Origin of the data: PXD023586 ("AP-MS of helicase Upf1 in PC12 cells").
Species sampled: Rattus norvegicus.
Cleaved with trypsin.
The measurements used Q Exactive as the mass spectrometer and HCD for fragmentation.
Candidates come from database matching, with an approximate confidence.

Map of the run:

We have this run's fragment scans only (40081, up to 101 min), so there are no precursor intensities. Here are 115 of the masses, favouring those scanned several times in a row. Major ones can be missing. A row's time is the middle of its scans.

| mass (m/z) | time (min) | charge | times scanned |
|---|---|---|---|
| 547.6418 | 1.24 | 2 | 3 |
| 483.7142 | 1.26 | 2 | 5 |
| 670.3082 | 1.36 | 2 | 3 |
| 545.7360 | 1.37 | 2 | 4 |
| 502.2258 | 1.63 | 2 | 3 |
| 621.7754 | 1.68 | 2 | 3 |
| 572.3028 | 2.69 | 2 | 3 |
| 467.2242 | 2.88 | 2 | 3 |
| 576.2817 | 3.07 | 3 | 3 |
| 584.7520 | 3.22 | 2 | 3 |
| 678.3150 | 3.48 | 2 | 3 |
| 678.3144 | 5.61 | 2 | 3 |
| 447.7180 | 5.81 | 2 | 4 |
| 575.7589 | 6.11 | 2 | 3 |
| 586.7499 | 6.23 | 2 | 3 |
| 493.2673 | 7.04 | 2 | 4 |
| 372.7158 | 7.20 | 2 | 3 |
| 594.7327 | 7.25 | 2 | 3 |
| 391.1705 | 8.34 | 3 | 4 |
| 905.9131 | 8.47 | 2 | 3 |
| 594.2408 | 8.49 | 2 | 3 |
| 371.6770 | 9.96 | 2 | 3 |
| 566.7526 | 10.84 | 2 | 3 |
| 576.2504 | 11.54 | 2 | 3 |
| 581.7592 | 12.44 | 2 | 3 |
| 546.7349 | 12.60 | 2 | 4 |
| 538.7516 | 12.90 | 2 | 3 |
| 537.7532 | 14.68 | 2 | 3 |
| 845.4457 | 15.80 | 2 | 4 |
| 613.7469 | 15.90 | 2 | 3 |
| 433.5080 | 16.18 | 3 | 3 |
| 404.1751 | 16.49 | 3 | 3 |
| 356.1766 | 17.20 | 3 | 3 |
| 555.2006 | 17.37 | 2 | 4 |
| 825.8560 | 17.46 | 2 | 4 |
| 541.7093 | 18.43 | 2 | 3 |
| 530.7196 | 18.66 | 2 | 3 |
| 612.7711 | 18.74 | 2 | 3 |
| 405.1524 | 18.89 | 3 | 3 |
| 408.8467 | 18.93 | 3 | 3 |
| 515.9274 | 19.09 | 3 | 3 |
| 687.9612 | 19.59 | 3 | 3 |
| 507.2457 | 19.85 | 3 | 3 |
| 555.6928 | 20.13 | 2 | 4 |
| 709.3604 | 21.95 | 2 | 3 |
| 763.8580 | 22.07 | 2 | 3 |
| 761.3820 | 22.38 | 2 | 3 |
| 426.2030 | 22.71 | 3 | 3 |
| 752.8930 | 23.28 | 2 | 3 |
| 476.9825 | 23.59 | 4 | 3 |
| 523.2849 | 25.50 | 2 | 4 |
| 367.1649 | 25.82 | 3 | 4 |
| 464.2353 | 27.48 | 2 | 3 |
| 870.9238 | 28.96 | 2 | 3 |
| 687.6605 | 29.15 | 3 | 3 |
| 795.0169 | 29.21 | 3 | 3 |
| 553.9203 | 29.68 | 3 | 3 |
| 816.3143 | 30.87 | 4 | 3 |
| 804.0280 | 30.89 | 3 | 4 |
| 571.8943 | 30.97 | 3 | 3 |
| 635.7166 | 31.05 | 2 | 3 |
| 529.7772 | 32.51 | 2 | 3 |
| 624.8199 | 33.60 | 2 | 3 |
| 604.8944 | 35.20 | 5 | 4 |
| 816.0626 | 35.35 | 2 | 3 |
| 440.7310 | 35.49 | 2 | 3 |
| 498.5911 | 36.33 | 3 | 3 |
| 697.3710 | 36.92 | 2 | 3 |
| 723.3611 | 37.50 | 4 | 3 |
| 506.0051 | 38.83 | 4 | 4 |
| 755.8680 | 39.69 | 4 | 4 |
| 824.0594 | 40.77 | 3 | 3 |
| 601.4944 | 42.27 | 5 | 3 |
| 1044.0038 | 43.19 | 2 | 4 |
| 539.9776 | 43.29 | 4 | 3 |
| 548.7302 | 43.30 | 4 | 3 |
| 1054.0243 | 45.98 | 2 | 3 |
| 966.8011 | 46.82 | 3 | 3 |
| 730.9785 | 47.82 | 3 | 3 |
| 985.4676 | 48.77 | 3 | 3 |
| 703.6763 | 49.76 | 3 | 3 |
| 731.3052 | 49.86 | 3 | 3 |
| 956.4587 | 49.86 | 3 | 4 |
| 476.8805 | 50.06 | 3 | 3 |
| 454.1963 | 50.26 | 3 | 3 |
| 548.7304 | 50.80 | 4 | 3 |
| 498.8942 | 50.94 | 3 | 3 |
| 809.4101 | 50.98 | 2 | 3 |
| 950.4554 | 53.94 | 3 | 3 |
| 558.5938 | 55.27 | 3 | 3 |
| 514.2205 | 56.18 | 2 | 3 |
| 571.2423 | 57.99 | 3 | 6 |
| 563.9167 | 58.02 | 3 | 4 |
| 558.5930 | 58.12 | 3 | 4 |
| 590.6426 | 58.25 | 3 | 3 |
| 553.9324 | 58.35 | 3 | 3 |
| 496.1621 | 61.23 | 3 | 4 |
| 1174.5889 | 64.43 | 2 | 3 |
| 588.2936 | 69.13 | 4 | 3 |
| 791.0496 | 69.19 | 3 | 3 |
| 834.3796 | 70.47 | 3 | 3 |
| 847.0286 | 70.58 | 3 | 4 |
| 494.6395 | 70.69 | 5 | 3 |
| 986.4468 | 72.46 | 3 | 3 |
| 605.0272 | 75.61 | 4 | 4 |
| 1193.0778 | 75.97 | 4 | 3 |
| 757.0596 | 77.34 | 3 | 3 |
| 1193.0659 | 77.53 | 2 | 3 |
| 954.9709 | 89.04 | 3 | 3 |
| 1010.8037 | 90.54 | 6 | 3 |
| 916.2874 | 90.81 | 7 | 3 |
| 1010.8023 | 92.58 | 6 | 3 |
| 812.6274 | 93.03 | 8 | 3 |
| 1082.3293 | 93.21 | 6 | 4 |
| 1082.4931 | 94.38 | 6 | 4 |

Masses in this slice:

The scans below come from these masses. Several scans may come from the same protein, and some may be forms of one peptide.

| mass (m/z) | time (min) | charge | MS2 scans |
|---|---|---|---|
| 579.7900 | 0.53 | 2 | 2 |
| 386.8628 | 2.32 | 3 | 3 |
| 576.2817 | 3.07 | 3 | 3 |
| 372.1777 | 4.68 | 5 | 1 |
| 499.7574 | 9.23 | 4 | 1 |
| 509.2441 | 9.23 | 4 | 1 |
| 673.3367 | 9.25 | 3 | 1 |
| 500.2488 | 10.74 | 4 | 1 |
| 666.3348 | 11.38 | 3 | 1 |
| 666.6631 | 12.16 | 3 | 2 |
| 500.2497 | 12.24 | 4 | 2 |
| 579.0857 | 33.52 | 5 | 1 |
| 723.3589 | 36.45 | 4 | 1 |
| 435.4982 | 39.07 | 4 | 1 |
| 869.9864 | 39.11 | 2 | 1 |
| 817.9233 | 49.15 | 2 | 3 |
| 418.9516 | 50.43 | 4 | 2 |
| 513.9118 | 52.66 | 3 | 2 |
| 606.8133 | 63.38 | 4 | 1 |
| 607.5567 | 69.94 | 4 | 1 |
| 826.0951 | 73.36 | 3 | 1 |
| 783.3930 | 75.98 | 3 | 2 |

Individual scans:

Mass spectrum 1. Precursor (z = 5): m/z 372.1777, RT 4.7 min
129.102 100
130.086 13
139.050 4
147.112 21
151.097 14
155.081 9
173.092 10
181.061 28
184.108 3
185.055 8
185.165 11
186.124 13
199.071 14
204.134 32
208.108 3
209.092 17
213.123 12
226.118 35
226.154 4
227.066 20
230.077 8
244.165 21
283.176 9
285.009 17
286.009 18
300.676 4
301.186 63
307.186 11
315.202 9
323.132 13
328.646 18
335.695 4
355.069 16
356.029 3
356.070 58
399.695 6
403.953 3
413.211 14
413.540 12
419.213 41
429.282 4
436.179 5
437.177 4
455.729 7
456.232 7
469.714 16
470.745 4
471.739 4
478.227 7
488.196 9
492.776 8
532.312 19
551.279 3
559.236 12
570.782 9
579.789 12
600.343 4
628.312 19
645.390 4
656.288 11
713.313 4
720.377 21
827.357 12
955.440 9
Best candidate: EEDNN[Deamidated]KPGKEDGNKPGK (prob. 40%); EEDN[Deamidated]NKPGKEDGNKPGK (prob. 30%); anything else (prob. 30%)
Fragment matches (best match):
129.102  y1-H2O
130.086  y1-NH3
147.112  y1
151.097  y3²⁺
186.124  y2-H2O
204.134  y2
283.176  y3-H2O
300.676  y6²⁺
301.186  y3
429.282  y4
600.343  y6

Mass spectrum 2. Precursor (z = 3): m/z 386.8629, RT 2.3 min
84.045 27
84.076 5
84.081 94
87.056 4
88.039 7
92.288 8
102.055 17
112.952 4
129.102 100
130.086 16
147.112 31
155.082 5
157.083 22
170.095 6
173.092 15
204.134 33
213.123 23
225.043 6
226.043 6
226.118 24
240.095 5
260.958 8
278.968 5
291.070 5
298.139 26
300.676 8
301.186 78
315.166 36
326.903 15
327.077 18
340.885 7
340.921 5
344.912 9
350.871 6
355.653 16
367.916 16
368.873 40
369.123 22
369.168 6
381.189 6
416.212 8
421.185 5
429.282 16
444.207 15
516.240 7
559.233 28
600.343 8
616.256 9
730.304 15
Best candidate: KEEDNNKPGK (prob. 99%)
Fragment matches:
84.045  E-H2O immonium
84.081  K-NH3 immonium
87.056  N immonium
88.039  D immonium
102.055  E immonium
129.102  y1-H2O
130.086  y1-NH3
147.112  y1
204.134  y2
301.186  y3
381.189  parent-NH3³⁺
421.185  b7-NH3²⁺
429.282  y4
616.256  b5
730.304  b6

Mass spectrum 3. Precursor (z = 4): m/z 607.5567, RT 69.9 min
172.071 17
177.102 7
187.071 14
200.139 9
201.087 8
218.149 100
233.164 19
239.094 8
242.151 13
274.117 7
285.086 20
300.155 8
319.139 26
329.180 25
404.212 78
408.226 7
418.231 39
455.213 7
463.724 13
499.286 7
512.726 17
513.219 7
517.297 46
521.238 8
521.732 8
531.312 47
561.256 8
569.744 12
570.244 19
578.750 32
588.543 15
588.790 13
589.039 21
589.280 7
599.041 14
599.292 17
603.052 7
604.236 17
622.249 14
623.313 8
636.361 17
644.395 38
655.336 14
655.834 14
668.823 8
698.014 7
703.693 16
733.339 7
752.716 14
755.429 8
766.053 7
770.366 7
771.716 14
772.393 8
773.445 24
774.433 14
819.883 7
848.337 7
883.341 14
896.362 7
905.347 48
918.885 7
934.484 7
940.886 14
Best candidate: NGFIQSLKDDPSVSKEILAEAK + a calcium ion in place of two protons (+37.947 Da) (site open) (prob. 90%)
Fragment matches:
172.071  b2
200.139  y2-H2O
201.087  int AE
218.149  y2
242.151  int IQ
319.139  b3
329.180  y3-H2O
418.231  y4
499.286  int PSVSK
512.726  b9-NH3²⁺
521.238  b9²⁺
531.312  y5
569.744  b10-H2O²⁺
570.244  b10-NH3²⁺
578.750  b10²⁺
603.052  parent-H2O⁴⁺
623.313  y17³⁺
636.361  y12²⁺
644.395  y6
703.693  y19³⁺
752.716  y20³⁺
755.429  y7-H2O
770.366  y14²⁺
771.716  y21³⁺
773.445  y7

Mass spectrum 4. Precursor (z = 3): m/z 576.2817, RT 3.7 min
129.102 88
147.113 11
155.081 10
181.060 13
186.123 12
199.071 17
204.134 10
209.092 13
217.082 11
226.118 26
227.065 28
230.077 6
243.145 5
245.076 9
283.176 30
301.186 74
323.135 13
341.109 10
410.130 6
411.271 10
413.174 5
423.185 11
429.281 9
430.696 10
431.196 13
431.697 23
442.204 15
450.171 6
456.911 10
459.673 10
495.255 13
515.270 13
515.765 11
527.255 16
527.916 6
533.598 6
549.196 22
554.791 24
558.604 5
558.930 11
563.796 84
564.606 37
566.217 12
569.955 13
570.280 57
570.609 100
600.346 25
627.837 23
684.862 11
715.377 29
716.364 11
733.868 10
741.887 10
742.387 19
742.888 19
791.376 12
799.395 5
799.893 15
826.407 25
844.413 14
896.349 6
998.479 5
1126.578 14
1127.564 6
Best candidate: EDNNKPGKEDGNKPGK (prob. 99%)
Fragment matches:
129.102  y1-H2O
147.113  y1
155.081  int PG
186.123  y2-H2O
204.134  y2
217.082  a2
227.065  b2-H2O
230.077  int DN
243.145  int NK
245.076  b2
283.176  y3-H2O
301.186  y3
341.109  b3-H2O
411.271  y4-H2O
429.281  y4
456.911  y13³⁺
515.270  y10²⁺
554.791  y11-H2O²⁺
563.796  y11²⁺
570.280  parent-H2O³⁺
570.609  parent-NH3³⁺
600.346  y6
627.837  y12²⁺
684.862  y13²⁺
715.377  y7
741.887  y14²⁺
799.395  y15²⁺
826.407  y8-H2O
844.413  y8
1126.578  y11

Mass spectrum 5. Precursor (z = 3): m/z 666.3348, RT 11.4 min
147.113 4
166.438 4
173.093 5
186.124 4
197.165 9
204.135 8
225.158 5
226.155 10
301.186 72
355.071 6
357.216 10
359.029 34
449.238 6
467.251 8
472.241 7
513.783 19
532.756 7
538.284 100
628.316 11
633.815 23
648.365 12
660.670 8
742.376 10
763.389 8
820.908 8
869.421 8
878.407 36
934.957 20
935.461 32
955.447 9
Relative to scan 2, this peptide measures about 838.42 Da heavier. Shared peaks include that scan's y1, y2 and y3.
Best candidate: KLN[Deamidated]DAQAPKEEDNNKPGK (prob. 90%)
Fragment matches:
147.113  y1
186.124  y2-H2O
204.135  y2
225.158  b2-NH3
226.155  int PK
301.186  y3
357.216  b3
472.241  b4
628.316  y11²⁺
660.670  parent-NH3³⁺
742.376  b7
763.389  y14²⁺
820.908  y15²⁺
869.421  y16-H2O²⁺
878.407  y16²⁺
934.957  y17²⁺
935.461  y17²⁺ M+1

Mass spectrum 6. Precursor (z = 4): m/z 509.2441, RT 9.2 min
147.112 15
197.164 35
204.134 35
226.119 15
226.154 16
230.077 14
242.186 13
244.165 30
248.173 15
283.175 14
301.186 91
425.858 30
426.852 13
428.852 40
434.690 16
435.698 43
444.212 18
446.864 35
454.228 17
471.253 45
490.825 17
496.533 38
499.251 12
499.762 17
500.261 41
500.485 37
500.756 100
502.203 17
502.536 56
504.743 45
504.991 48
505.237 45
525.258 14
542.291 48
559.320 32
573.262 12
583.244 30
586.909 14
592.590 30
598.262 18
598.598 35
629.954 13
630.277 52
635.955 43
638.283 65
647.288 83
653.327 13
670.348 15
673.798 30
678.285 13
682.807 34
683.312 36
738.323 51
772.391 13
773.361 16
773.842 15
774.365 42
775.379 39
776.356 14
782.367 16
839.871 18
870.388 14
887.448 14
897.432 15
Compared with scan 5, the neutral mass is about 36.96 Da heavier. The peaks in common include scan 5's y1, y2 and y3.
Best candidate: KLNDAQAPKEEDNNKPGK with a calcium ion in place of two protons (+37.947 Da); the site is not settled (prob. 90%)
Fragment matches:
147.112  y1
204.134  y2
226.154  int PK
230.077  int ND
242.186  b2
283.175  y3-H2O
301.186  y3
454.228  b4-NH3
471.253  b4
504.743  parent-H2O⁴⁺
504.991  parent-NH3⁴⁺
505.237  parent-NH3⁴⁺ M+1
525.258  b5-NH3
542.291  b5
598.262  y16³⁺
598.598  y16³⁺ M+1
629.954  b17³⁺
635.955  y17³⁺
638.283  y11-H2O²⁺
647.288  y11²⁺
653.327  b6-NH3
670.348  b6
673.798  y12-H2O²⁺
682.807  y12²⁺
683.312  y12²⁺ M+1
738.323  y13-NH3²⁺
772.391  y7
773.842  y14-NH3²⁺
839.871  y15²⁺

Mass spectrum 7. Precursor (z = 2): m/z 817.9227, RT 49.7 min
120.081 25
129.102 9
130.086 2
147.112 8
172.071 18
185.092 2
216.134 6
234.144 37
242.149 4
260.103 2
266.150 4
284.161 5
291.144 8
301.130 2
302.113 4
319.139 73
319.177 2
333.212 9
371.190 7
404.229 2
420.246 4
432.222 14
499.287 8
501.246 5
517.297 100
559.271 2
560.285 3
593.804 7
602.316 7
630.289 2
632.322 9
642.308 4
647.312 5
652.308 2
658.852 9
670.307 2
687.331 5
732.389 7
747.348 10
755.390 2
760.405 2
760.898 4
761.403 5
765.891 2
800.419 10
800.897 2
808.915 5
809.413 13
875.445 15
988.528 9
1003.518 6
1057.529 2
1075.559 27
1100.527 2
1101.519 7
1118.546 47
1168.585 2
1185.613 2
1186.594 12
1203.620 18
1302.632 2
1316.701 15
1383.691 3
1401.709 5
Best candidate: NGFIQSLKDDPSVSK (prob. 99%)
Fragment matches:
120.081  F immonium
129.102  y1-H2O
130.086  y1-NH3
147.112  y1
172.071  b2
185.092  int PS
216.134  y2-H2O
234.144  y2
242.149  int IQ
266.150  int PSV-H2O
284.161  int PSV
291.144  a3
301.130  b3-H2O
302.113  b3-NH3
319.139  b3
333.212  y3
371.190  int PSVS
404.229  a4
420.246  y4
432.222  b4
499.287  y5-H2O
517.297  y5
560.285  b5
593.804  y11-NH3²⁺
602.316  y11²⁺
630.289  b6-NH3
632.322  y6
647.312  b6
658.852  y12²⁺
732.389  y13²⁺
747.348  y7
760.898  y14²⁺
761.403  y14²⁺ M+1
808.915  parent-H2O²⁺
809.413  parent-NH3²⁺
875.445  y8
988.528  y9
1003.518  b9
1075.559  y10
1100.527  b10-H2O
1101.519  b10-NH3
1118.546  b10
1185.613  y11-H2O
1186.594  y11-NH3
1203.620  y11
1302.632  b12
1316.701  y12
1383.691  b13-H2O
1401.709  b13

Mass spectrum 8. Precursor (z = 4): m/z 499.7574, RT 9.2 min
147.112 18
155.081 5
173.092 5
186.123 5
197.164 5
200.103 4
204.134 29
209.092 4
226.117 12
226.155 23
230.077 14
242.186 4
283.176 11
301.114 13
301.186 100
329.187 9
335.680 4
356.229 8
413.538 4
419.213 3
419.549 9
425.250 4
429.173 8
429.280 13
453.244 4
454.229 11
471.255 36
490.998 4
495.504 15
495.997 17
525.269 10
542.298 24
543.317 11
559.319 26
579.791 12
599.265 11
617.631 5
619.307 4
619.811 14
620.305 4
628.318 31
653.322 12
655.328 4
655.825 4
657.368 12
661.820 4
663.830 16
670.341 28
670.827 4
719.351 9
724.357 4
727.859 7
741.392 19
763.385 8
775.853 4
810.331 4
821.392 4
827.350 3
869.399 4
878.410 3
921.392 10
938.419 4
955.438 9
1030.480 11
Compared with scan 5, the neutral mass is about 0.98 Da lighter. The peaks in common include scan 5's y1, y2, y3, y11²⁺ and y14²⁺. Shifted by that mass: that scan's b3 to 356.229, b4 to 471.255, b7 to 741.392.
Best candidate: KLNDAQAPKEEDNNKPGK (prob. 99%)
Fragment matches:
147.112  y1
155.081  int PG
186.123  y2-H2O
200.103  int AQ
204.134  y2
226.155  int PK
230.077  int ND
242.186  b2
283.176  y3-H2O
301.114  int NDA
301.186  y3
329.187  y6²⁺
335.680  b6²⁺
356.229  b3
419.213  y11³⁺
425.250  int QAPK
429.173  int NDAQ
429.280  y4
453.244  b4-H2O
454.229  b4-NH3
471.255  b4
495.504  parent-NH3⁴⁺
525.269  b5-NH3
542.298  b5
543.317  y5
579.791  y10²⁺
599.265  int PKEED
619.307  y11-H2O²⁺
619.811  y11-NH3²⁺
628.318  y11²⁺
653.322  b6-NH3
655.328  y12-NH3²⁺
655.825  y12-NH3²⁺ M+1
657.368  y6
661.820  b12-NH3²⁺
663.830  y12²⁺
719.351  y13-NH3²⁺
724.357  b7-NH3
727.859  y13²⁺
741.392  b7
763.385  y14²⁺
775.853  b14-NH3²⁺
869.399  y16-NH3²⁺
1030.480  y9

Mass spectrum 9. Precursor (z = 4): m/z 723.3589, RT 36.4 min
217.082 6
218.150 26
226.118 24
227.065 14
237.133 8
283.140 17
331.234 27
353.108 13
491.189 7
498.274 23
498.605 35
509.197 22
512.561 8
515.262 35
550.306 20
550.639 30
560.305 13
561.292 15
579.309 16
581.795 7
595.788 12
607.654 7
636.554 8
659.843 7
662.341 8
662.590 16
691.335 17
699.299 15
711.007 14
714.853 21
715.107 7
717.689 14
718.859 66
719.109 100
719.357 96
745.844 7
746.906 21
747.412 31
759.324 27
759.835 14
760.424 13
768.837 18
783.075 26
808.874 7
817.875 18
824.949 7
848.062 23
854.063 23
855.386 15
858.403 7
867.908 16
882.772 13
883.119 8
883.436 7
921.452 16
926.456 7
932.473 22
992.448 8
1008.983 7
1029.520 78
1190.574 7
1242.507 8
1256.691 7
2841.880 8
Best candidate: EDGNKPGKEDGN[Deamidated]GVHVVKPGDTVNDIAK (prob. 60%); EDGN[Deamidated]KPGKEDGNGVHVVKPGDTVNDIAK (prob. 35%)
The site of the modification is ambiguous.
Fragment matches (best match):
217.082  a2
218.150  y2
227.065  b2-H2O
237.133  int VH
331.234  y3
498.274  y14³⁺
498.605  y14³⁺ M+1
512.561  b15³⁺
515.262  y10²⁺
550.306  y16³⁺
550.639  y16³⁺ M+1
560.305  y5
579.309  y11²⁺
607.654  y18³⁺
662.341  y26⁴⁺
662.590  y26⁴⁺ M+1
711.007  b21³⁺
718.859  parent-H2O⁴⁺
719.109  parent-NH3⁴⁺
719.357  parent-NH3⁴⁺ M+1
746.906  y14²⁺
747.412  y14²⁺ M+1
759.324  b15-H2O²⁺
759.835  b15-NH3²⁺
760.424  y7
783.075  y23³⁺
808.874  b16-H2O²⁺
817.875  b16²⁺
824.949  y16²⁺
854.063  b25³⁺
858.403  b17-H2O²⁺
882.772  y26³⁺
932.473  y9
1029.520  y10
1242.507  b12
1256.691  y12

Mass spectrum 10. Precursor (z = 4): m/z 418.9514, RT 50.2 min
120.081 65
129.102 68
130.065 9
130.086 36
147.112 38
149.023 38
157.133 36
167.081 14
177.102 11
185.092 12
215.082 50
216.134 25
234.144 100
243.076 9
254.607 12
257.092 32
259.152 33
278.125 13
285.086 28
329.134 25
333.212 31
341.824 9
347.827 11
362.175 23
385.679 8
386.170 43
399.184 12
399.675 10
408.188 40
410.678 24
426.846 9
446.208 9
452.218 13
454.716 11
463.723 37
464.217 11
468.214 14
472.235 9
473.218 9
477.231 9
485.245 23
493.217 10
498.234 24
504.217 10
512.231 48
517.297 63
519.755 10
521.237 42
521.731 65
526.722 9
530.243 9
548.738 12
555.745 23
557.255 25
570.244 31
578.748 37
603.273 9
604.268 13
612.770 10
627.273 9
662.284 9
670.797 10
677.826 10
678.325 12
Against scan 7, the neutral mass is about 37.95 Da heavier. Recurring here: that scan's y1, y2, y3 and y5. Shifted by that mass, divided by the ion's charge: that scan's y12²⁺ to 677.826.
Best candidate: NGFIQSLKDDPSVSK + a calcium ion in place of two protons (+37.947 Da) (site open) (prob. 90%)
Fragment matches:
120.081  F immonium
129.102  y1-H2O
130.086  y1-NH3
147.112  y1
167.081  int PS-H2O
185.092  int PS
216.134  y2-H2O
234.144  y2
259.152  y5²⁺
333.212  y3
399.184  int DPSV
452.218  y12³⁺
512.231  b9-H2O²⁺
517.297  y5
521.237  b9²⁺
548.738  y10-NH3²⁺
557.255  y10²⁺
570.244  b10-NH3²⁺
578.748  b10²⁺
612.770  y11-NH3²⁺
627.273  b11²⁺
662.284  b12-NH3²⁺
670.797  b12²⁺
677.826  y12²⁺
678.325  y12²⁺ M+1

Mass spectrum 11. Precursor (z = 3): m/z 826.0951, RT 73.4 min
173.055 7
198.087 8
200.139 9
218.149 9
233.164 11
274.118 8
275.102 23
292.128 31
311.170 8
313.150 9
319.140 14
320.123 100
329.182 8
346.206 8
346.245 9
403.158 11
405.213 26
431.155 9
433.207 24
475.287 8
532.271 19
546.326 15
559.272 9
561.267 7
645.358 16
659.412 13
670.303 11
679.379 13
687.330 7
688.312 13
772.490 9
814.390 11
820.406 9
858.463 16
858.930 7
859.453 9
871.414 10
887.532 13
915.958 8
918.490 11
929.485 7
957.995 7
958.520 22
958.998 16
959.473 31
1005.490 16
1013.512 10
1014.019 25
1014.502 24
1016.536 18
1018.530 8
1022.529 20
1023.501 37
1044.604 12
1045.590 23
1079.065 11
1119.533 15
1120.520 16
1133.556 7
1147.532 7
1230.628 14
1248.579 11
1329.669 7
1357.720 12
Best candidate: N[Deamidated]GFIQSLKDDPSQSAN[Deamidated]LLAEAKK (prob. 80%); anything else (prob. 20%)
Fragment matches:
173.055  b2
200.139  int AK
292.128  a3
311.170  int IQS-H2O
313.150  int PSQ
320.123  b3
329.182  int IQS
346.245  y3
405.213  a4
433.207  b4
475.287  y4
546.326  y5
561.267  b5
659.412  y6
679.379  y13²⁺
772.490  y7
820.406  parent-NH3³⁺
887.532  y8
958.520  y18²⁺
1013.512  y19-H2O²⁺
1014.019  y19-NH3²⁺
1022.529  y19²⁺
1045.590  y10
1079.065  y20²⁺
1119.533  b10
1357.720  y13

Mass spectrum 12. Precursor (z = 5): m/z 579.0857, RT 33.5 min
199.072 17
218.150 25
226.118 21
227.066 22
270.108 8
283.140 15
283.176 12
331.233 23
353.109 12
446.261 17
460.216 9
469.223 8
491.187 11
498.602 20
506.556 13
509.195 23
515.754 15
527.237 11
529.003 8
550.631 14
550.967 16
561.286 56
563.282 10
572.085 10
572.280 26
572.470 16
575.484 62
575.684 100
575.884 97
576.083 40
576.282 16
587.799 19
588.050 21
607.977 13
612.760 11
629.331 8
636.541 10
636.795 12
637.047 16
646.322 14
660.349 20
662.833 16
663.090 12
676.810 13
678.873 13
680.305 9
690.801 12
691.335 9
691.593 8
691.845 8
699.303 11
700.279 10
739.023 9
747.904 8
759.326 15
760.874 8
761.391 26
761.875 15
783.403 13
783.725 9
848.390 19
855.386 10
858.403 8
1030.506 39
Best candidate: EDGNKPGKEDGN[Deamidated]GVHVVKPGDTVN[Deamidated]DIAK (prob. 75%); EDGN[Deamidated]KPGKEDGNGVHVVKPGDTVN[Deamidated]DIAK (prob. 15%)
The site of the modification is ambiguous.
Fragment matches (best match):
218.150  y2
227.066  b2-H2O
270.108  int PGD
283.176  int KPG
331.233  y3
446.261  y4
469.223  b9-H2O²⁺
498.602  y14³⁺
515.754  y10²⁺
527.237  b10-NH3²⁺
550.631  y16³⁺
550.967  y16³⁺ M+1
561.286  y5
575.484  parent-H2O⁵⁺
575.684  parent-NH3⁵⁺
575.884  parent-NH3⁵⁺ M+1
576.083  parent-NH3⁵⁺ M+2
576.282  parent-NH3⁵⁺ M+3
607.977  y18³⁺
612.760  b12-H2O²⁺
629.331  y12²⁺
646.322  y19³⁺
660.349  y6
678.873  y13²⁺
680.305  b7-H2O
690.801  b14-H2O²⁺
759.326  b15-H2O²⁺
761.391  y7
783.403  y23³⁺
858.403  b17-H2O²⁺
1030.506  y10

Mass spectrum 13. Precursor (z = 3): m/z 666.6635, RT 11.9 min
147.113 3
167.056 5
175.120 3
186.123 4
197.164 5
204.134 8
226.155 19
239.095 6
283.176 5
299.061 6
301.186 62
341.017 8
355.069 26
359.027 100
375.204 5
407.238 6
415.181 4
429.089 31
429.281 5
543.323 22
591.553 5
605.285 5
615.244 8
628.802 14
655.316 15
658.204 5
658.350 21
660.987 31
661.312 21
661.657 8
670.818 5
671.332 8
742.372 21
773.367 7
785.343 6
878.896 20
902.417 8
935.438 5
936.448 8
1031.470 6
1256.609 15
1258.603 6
Compared with scan 5, the neutral mass is about 0.99 Da heavier. Shared peaks include that scan's b7, y1, y2 and y3. Moved by the same mass, divided by the ion's charge: scan 5's y11²⁺ to 628.802, y16²⁺ to 878.896, y17²⁺ to 935.438.
Best candidate: KLN[Deamidated]DAQAPKEEDN[Deamidated]NKPGK (prob. 65%); KLNDAQ[Deamidated]APKEEDN[Deamidated]NKPGK (prob. 20%); KLN[Deamidated]DAQAPKEEDNN[Deamidated]KPGK (prob. 5%)
The site of the modification is ambiguous.
Fragment matches (best match):
147.113  y1
186.123  y2-H2O
204.134  y2
226.155  int PK
283.176  y3-H2O
301.186  y3
415.181  int LN[Deamidated]DA
429.281  y4
543.323  y5
628.802  y11²⁺
655.316  y12-H2O²⁺
658.350  y6
660.987  parent-NH3³⁺
670.818  b12²⁺
671.332  b6
742.372  b7
773.367  y7
785.343  b14²⁺
878.896  y16²⁺
902.417  y8
935.438  y17²⁺
1031.470  y9
1256.609  y11

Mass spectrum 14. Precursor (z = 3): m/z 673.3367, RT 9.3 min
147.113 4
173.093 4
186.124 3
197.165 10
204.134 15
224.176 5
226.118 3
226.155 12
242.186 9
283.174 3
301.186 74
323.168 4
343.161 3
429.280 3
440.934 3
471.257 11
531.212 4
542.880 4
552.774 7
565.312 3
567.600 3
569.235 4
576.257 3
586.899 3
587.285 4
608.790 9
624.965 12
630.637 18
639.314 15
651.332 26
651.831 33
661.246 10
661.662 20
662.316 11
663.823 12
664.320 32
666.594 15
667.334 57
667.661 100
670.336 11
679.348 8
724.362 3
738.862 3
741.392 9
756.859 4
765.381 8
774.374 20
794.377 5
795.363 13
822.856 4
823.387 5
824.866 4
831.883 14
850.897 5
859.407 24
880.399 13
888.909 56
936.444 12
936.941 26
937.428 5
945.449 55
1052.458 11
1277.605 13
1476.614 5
Best candidate: no peptide assigned

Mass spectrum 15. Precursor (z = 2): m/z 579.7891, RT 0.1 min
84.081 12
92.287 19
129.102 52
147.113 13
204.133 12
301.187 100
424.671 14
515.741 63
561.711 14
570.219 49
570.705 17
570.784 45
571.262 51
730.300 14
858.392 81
The same neutral mass as scan 2, at another charge, but 2 min earlier. Recurring here: that scan's b6, y1, y2 and y3.
Best candidate: KEEDNNKPGK (prob. 99%)
Fragment matches:
84.081  K-NH3 immonium
129.102  y1-H2O
147.113  y1
204.133  y2
301.187  y3
515.741  y9²⁺
570.784  parent-H2O²⁺
730.300  b6
858.392  b7

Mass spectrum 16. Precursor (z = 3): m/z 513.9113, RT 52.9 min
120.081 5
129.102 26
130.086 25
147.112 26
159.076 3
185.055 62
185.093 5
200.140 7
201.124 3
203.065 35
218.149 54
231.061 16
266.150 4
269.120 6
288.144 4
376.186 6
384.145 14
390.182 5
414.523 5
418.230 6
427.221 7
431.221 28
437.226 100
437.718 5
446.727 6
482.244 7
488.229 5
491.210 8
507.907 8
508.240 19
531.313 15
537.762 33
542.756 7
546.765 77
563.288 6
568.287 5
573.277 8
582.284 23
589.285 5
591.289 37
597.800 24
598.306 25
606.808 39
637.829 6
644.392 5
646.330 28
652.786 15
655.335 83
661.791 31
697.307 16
Compared with scan 3, this peptide measures about 887.49 Da lighter. The peaks in common include that scan's y2, y4, y5 and y6.
Best candidate: DDPSVSKEILAEAK with a calcium ion in place of two protons (+37.947 Da) (unlocalised) (prob. 90%)
Fragment matches:
129.102  y1-H2O
130.086  y1-NH3
147.112  y1
185.093  int PS
200.140  y2-H2O
201.124  y2-NH3
203.065  a2
218.149  y2
231.061  b2
418.230  y4
437.226  y12³⁺
507.907  parent-H2O³⁺
508.240  parent-NH3³⁺
531.313  y5
563.288  y10²⁺
597.800  y11-H2O²⁺
598.306  y11-H2O²⁺ M+1
606.808  y11²⁺
644.392  y6
646.330  y12-H2O²⁺
652.786  b12-H2O²⁺
655.335  y12²⁺
661.791  b12²⁺
697.307  b13²⁺

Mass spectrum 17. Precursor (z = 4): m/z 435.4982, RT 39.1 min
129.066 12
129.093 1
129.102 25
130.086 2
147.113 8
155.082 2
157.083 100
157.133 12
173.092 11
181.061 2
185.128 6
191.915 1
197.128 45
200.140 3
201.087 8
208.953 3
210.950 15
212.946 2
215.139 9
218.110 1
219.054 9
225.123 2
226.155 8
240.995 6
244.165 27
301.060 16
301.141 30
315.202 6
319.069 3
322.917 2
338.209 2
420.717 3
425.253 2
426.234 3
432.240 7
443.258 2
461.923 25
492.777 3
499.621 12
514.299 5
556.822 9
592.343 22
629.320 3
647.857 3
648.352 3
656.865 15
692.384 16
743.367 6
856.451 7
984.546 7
Best candidate: EILAEAKKLNDAQAPK (prob. 99%)
Fragment matches:
129.102  y1-H2O
130.086  y1-NH3
147.113  y1
215.139  a2
225.123  b2-H2O
226.155  y2-H2O
244.165  y2
315.202  y3
338.209  b3-H2O
425.253  y4-H2O
426.234  y4-NH3
443.258  y4
461.923  y13³⁺
492.777  y9²⁺
499.621  y14³⁺
514.299  y5
556.822  y10²⁺
592.343  y11²⁺
629.320  y6
647.857  y12-H2O²⁺
648.352  y12-NH3²⁺
656.865  y12²⁺
692.384  y13²⁺
743.367  y7
856.451  y8
984.546  y9

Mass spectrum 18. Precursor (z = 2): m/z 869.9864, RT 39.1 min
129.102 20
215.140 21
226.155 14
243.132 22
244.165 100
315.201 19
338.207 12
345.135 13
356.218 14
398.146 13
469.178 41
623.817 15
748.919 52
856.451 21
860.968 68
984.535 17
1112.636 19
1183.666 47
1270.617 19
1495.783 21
Same neutral mass as scan 17, in a different charge state and at about the same time. The peaks in common include scan 17's y2, y3, y8 and y9.
Best candidate: EILAEAKKLNDAQAPK (prob. 99%)
Fragment matches:
129.102  y1-H2O
215.140  a2
226.155  y2-H2O
243.132  b2
244.165  y2
315.201  y3
338.207  b3-H2O
356.218  b3
748.919  y14²⁺
856.451  y8
860.968  parent-H2O²⁺
984.535  y9
1112.636  y10
1183.666  y11
1495.783  b14

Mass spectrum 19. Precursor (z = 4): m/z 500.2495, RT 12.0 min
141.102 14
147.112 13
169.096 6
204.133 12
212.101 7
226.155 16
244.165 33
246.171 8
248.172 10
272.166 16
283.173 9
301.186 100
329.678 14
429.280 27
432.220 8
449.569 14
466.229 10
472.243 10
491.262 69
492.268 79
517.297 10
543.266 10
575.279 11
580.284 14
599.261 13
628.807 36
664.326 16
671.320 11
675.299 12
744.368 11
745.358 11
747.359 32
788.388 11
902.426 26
Relative to scan 5, this peptide measures about 0.99 Da heavier. Shared peaks include that scan's b4, y1, y2 and y3. Shifted by that mass, divided by the ion's charge: that scan's y11²⁺ to 628.807.
Best candidate: KLN[Deamidated]DAQAPKEEDN[Deamidated]NKPGK (prob. 55%); KLN[Deamidated]DAQAPKEEDNN[Deamidated]KPGK (prob. 30%)
The site of the modification is ambiguous.
Fragment matches (best match):
141.102  int AP-CO
147.112  y1
169.096  int AP
204.133  y2
226.155  int PK
272.166  y5²⁺
301.186  y3
329.678  y6²⁺
429.280  y4
472.243  b4
580.284  y10²⁺
599.261  int PKEED
628.807  y11²⁺
664.326  y12²⁺
902.426  y8

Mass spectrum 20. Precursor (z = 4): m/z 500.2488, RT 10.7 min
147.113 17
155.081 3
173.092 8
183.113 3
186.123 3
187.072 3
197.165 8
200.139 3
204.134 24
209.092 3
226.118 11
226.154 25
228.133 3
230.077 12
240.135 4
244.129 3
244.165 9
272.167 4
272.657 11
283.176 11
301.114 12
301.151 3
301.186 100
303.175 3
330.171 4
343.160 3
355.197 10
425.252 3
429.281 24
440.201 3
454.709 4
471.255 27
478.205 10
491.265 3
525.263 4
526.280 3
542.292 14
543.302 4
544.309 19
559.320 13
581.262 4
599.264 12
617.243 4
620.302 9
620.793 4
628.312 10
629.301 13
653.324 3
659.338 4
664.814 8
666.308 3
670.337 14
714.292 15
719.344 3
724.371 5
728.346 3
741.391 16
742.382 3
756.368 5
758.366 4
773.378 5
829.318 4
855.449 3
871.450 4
Relative to scan 5, this peptide measures about 0.98 Da heavier. Shared peaks include scan 5's y1, y2 and y3.
Best candidate: KLNDAQAPKEEDN[Deamidated]N[Deamidated]KPGK (prob. 99%)
Fragment matches:
147.113  y1
155.081  int PG
186.123  y2-H2O
187.072  int DA
200.139  int LN-CO
204.134  y2
226.154  int PK
228.133  int LN
230.077  int ND
244.129  int N[Deamidated]K
272.657  y5²⁺
283.176  y3-H2O
301.114  int NDA
301.186  y3
330.171  y6²⁺
343.160  int LND
355.197  int PKE
425.252  int QAPK
429.281  y4
471.255  b4
525.263  b5-NH3
542.292  b5
544.309  y5
599.264  int PKEED
620.793  y11-NH3²⁺
629.301  y11²⁺
653.324  b6-NH3
659.338  y6
664.814  y12²⁺
714.292  int PKEEDN[Deamidated]
741.391  b7

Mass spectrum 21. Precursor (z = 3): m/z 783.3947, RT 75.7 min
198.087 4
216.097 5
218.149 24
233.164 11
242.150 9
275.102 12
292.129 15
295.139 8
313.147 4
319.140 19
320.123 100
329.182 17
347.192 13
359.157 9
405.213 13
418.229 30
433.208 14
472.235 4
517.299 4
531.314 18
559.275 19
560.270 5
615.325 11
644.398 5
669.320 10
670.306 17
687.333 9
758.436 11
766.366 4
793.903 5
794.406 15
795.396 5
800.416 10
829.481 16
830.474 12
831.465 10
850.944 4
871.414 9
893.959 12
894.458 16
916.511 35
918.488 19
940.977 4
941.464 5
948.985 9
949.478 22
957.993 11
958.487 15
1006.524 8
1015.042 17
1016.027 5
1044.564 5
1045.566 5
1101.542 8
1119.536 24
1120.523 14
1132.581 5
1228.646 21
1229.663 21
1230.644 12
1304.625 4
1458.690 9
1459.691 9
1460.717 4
Best candidate: N[Deamidated]GFIQSLKDDPSQ[Deamidated]SANLLAEAK (prob. 95%)
Fragment matches:
198.087  int QS-H2O
216.097  int QS
218.149  y2
242.150  int IQ
292.129  a3
320.123  b3
329.182  y3-H2O
347.192  y3
359.157  int KDD
405.213  a4
418.229  y4
433.208  b4
531.314  y5
560.270  b10²⁺
615.325  y12²⁺
644.398  y6
758.436  y7
794.406  y15²⁺
829.481  y8
850.944  y16²⁺
894.458  y17²⁺
916.511  y9
949.478  y18-H2O²⁺
958.487  y18²⁺
1006.524  y19-NH3²⁺
1015.042  y19²⁺
1045.566  y10
1101.542  b21²⁺
1119.536  b10
1132.581  y11
1459.691  y14

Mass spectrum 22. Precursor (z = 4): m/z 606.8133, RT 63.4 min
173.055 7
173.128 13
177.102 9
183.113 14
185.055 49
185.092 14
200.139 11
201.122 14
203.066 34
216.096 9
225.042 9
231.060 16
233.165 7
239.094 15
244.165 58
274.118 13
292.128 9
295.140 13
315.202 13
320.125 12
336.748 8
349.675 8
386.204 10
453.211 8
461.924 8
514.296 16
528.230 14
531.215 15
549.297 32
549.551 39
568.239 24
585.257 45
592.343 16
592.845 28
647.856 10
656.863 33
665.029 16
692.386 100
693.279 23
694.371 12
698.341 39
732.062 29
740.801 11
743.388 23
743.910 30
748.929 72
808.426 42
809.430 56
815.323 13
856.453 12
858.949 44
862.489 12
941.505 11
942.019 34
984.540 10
Best candidate: DDPSQSANLLAEAKKLNDAQAPK (prob. 99%)
Fragment matches:
203.066  a2
231.060  b2
244.165  y2
315.202  y3
386.204  int SANL
461.924  y13³⁺
514.296  y5
549.297  y21⁴⁺
549.551  y21⁴⁺ M+1
592.343  y11²⁺
647.856  y12-H2O²⁺
656.863  y12²⁺
692.386  y13²⁺
732.062  y21³⁺
748.929  y14²⁺
815.323  b8
856.453  y8
862.489  y16²⁺
941.505  y18²⁺
984.540  y9

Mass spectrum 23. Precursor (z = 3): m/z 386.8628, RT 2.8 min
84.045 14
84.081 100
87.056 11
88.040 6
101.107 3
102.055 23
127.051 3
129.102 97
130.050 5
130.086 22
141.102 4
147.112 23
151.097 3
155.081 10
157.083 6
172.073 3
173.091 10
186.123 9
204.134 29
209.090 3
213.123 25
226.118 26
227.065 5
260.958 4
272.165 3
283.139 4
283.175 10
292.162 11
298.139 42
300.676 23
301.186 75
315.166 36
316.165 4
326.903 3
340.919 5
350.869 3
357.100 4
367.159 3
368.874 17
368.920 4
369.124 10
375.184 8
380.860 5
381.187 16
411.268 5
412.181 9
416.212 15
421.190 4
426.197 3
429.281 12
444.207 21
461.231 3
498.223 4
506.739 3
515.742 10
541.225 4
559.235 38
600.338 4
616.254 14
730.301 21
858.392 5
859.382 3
Same precursor as scan 2. The peaks in common include scan 2's b5, b6, y1, y2, y3 and y4.
Best candidate: KEEDNNKPGK (prob. 99%)
Fragment matches:
84.045  E-H2O immonium
84.081  K-NH3 immonium
87.056  N immonium
88.040  D immonium
101.107  a1
102.055  E immonium
129.102  y1-H2O
130.086  y1-NH3
147.112  y1
151.097  y3²⁺
186.123  y2-H2O
204.134  y2
272.165  y5²⁺
283.175  y3-H2O
301.186  y3
380.860  parent-H2O³⁺
381.187  parent-NH3³⁺
411.268  y4-H2O
421.190  b7-NH3²⁺
429.281  y4
498.223  b9-NH3²⁺
506.739  b9²⁺
515.742  y9²⁺
616.254  b5
730.301  b6
858.392  b7

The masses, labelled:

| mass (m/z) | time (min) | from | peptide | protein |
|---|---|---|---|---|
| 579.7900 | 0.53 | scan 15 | KEEDNNKPGK | spa of Staphylococcus aureus, a contaminant |
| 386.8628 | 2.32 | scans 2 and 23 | KEEDNNKPGK | spa of Staphylococcus aureus, a contaminant |
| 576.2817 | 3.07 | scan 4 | EDNNKPGKEDGNKPGK | spa of Staphylococcus aureus, a contaminant |
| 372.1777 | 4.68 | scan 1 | EEDNN[Deamidated]KPGKEDGNKPGK (only a guess) | spa of Staphylococcus aureus, a contaminant, if the peptide is right |
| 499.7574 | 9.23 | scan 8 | KLNDAQAPKEEDNNKPGK | spa of Staphylococcus aureus, a contaminant |
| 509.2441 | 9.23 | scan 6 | KLNDAQAPKEEDNNKPGK and a calcium ion in place of two protons (+37.947 Da), position not fixed by the fragments | spa of Staphylococcus aureus, a contaminant |
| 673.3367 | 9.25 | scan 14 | no label | - |
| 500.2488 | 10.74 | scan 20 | KLNDAQAPKEEDN[Deamidated]N[Deamidated]KPGK | spa of Staphylococcus aureus, a contaminant |
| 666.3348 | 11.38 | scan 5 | KLN[Deamidated]DAQAPKEEDNNKPGK | spa of Staphylococcus aureus, a contaminant |
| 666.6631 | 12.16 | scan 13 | KLN[Deamidated]DAQAPKEEDN[Deamidated]NKPGK (site uncertain) | spa of Staphylococcus aureus, a contaminant |
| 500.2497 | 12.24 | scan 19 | KLN[Deamidated]DAQAPKEEDN[Deamidated]NKPGK (site uncertain) | spa of Staphylococcus aureus, a contaminant |
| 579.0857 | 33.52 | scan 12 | EDGNKPGKEDGN[Deamidated]GVHVVKPGDTVN[Deamidated]DIAK (site uncertain) | spa of Staphylococcus aureus, a contaminant |
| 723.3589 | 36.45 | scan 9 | EDGNKPGKEDGN[Deamidated]GVHVVKPGDTVNDIAK (site uncertain) | spa of Staphylococcus aureus, a contaminant |
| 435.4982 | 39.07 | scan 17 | EILAEAKKLNDAQAPK | spa of Staphylococcus aureus, a contaminant |
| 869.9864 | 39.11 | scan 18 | EILAEAKKLNDAQAPK | spa of Staphylococcus aureus, a contaminant |
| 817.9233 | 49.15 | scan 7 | NGFIQSLKDDPSVSK | spa of Staphylococcus aureus, a contaminant |
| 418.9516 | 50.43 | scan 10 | NGFIQSLKDDPSVSK + a calcium ion in place of two protons (+37.947 Da) (site open) | spa of Staphylococcus aureus, a contaminant |
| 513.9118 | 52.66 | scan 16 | DDPSVSKEILAEAK and a calcium ion in place of two protons (+37.947 Da), position not fixed by the fragments | spa of Staphylococcus aureus, a contaminant |
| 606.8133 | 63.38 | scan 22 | DDPSQSANLLAEAKKLNDAQAPK | spa of Staphylococcus aureus, a contaminant |
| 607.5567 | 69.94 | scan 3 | NGFIQSLKDDPSVSKEILAEAK plus a calcium ion in place of two protons (+37.947 Da), site not determined | spa of Staphylococcus aureus, a contaminant |
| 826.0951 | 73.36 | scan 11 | N[Deamidated]GFIQSLKDDPSQSAN[Deamidated]LLAEAKK (uncertain) | spa of Staphylococcus aureus, a contaminant, if the peptide is right |
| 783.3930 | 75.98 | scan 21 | N[Deamidated]GFIQSLKDDPSQ[Deamidated]SANLLAEAK | spa of Staphylococcus aureus, a contaminant |

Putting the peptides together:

- Scans 2, 3, 4, 5, 6, 7, 8, 9, 10, 12, 13, 15, 16, 17, 18, 19, 20, 21, 22 and 23: 10 peptides of Immunoglobulin G-binding protein A (spa, P38507, Staphylococcus aureus), a common contaminant. These scans cover residues 181-202, 247-269, 297-344 and 401-428 of its 508 residues. Scans 1 and 11 may belong here too.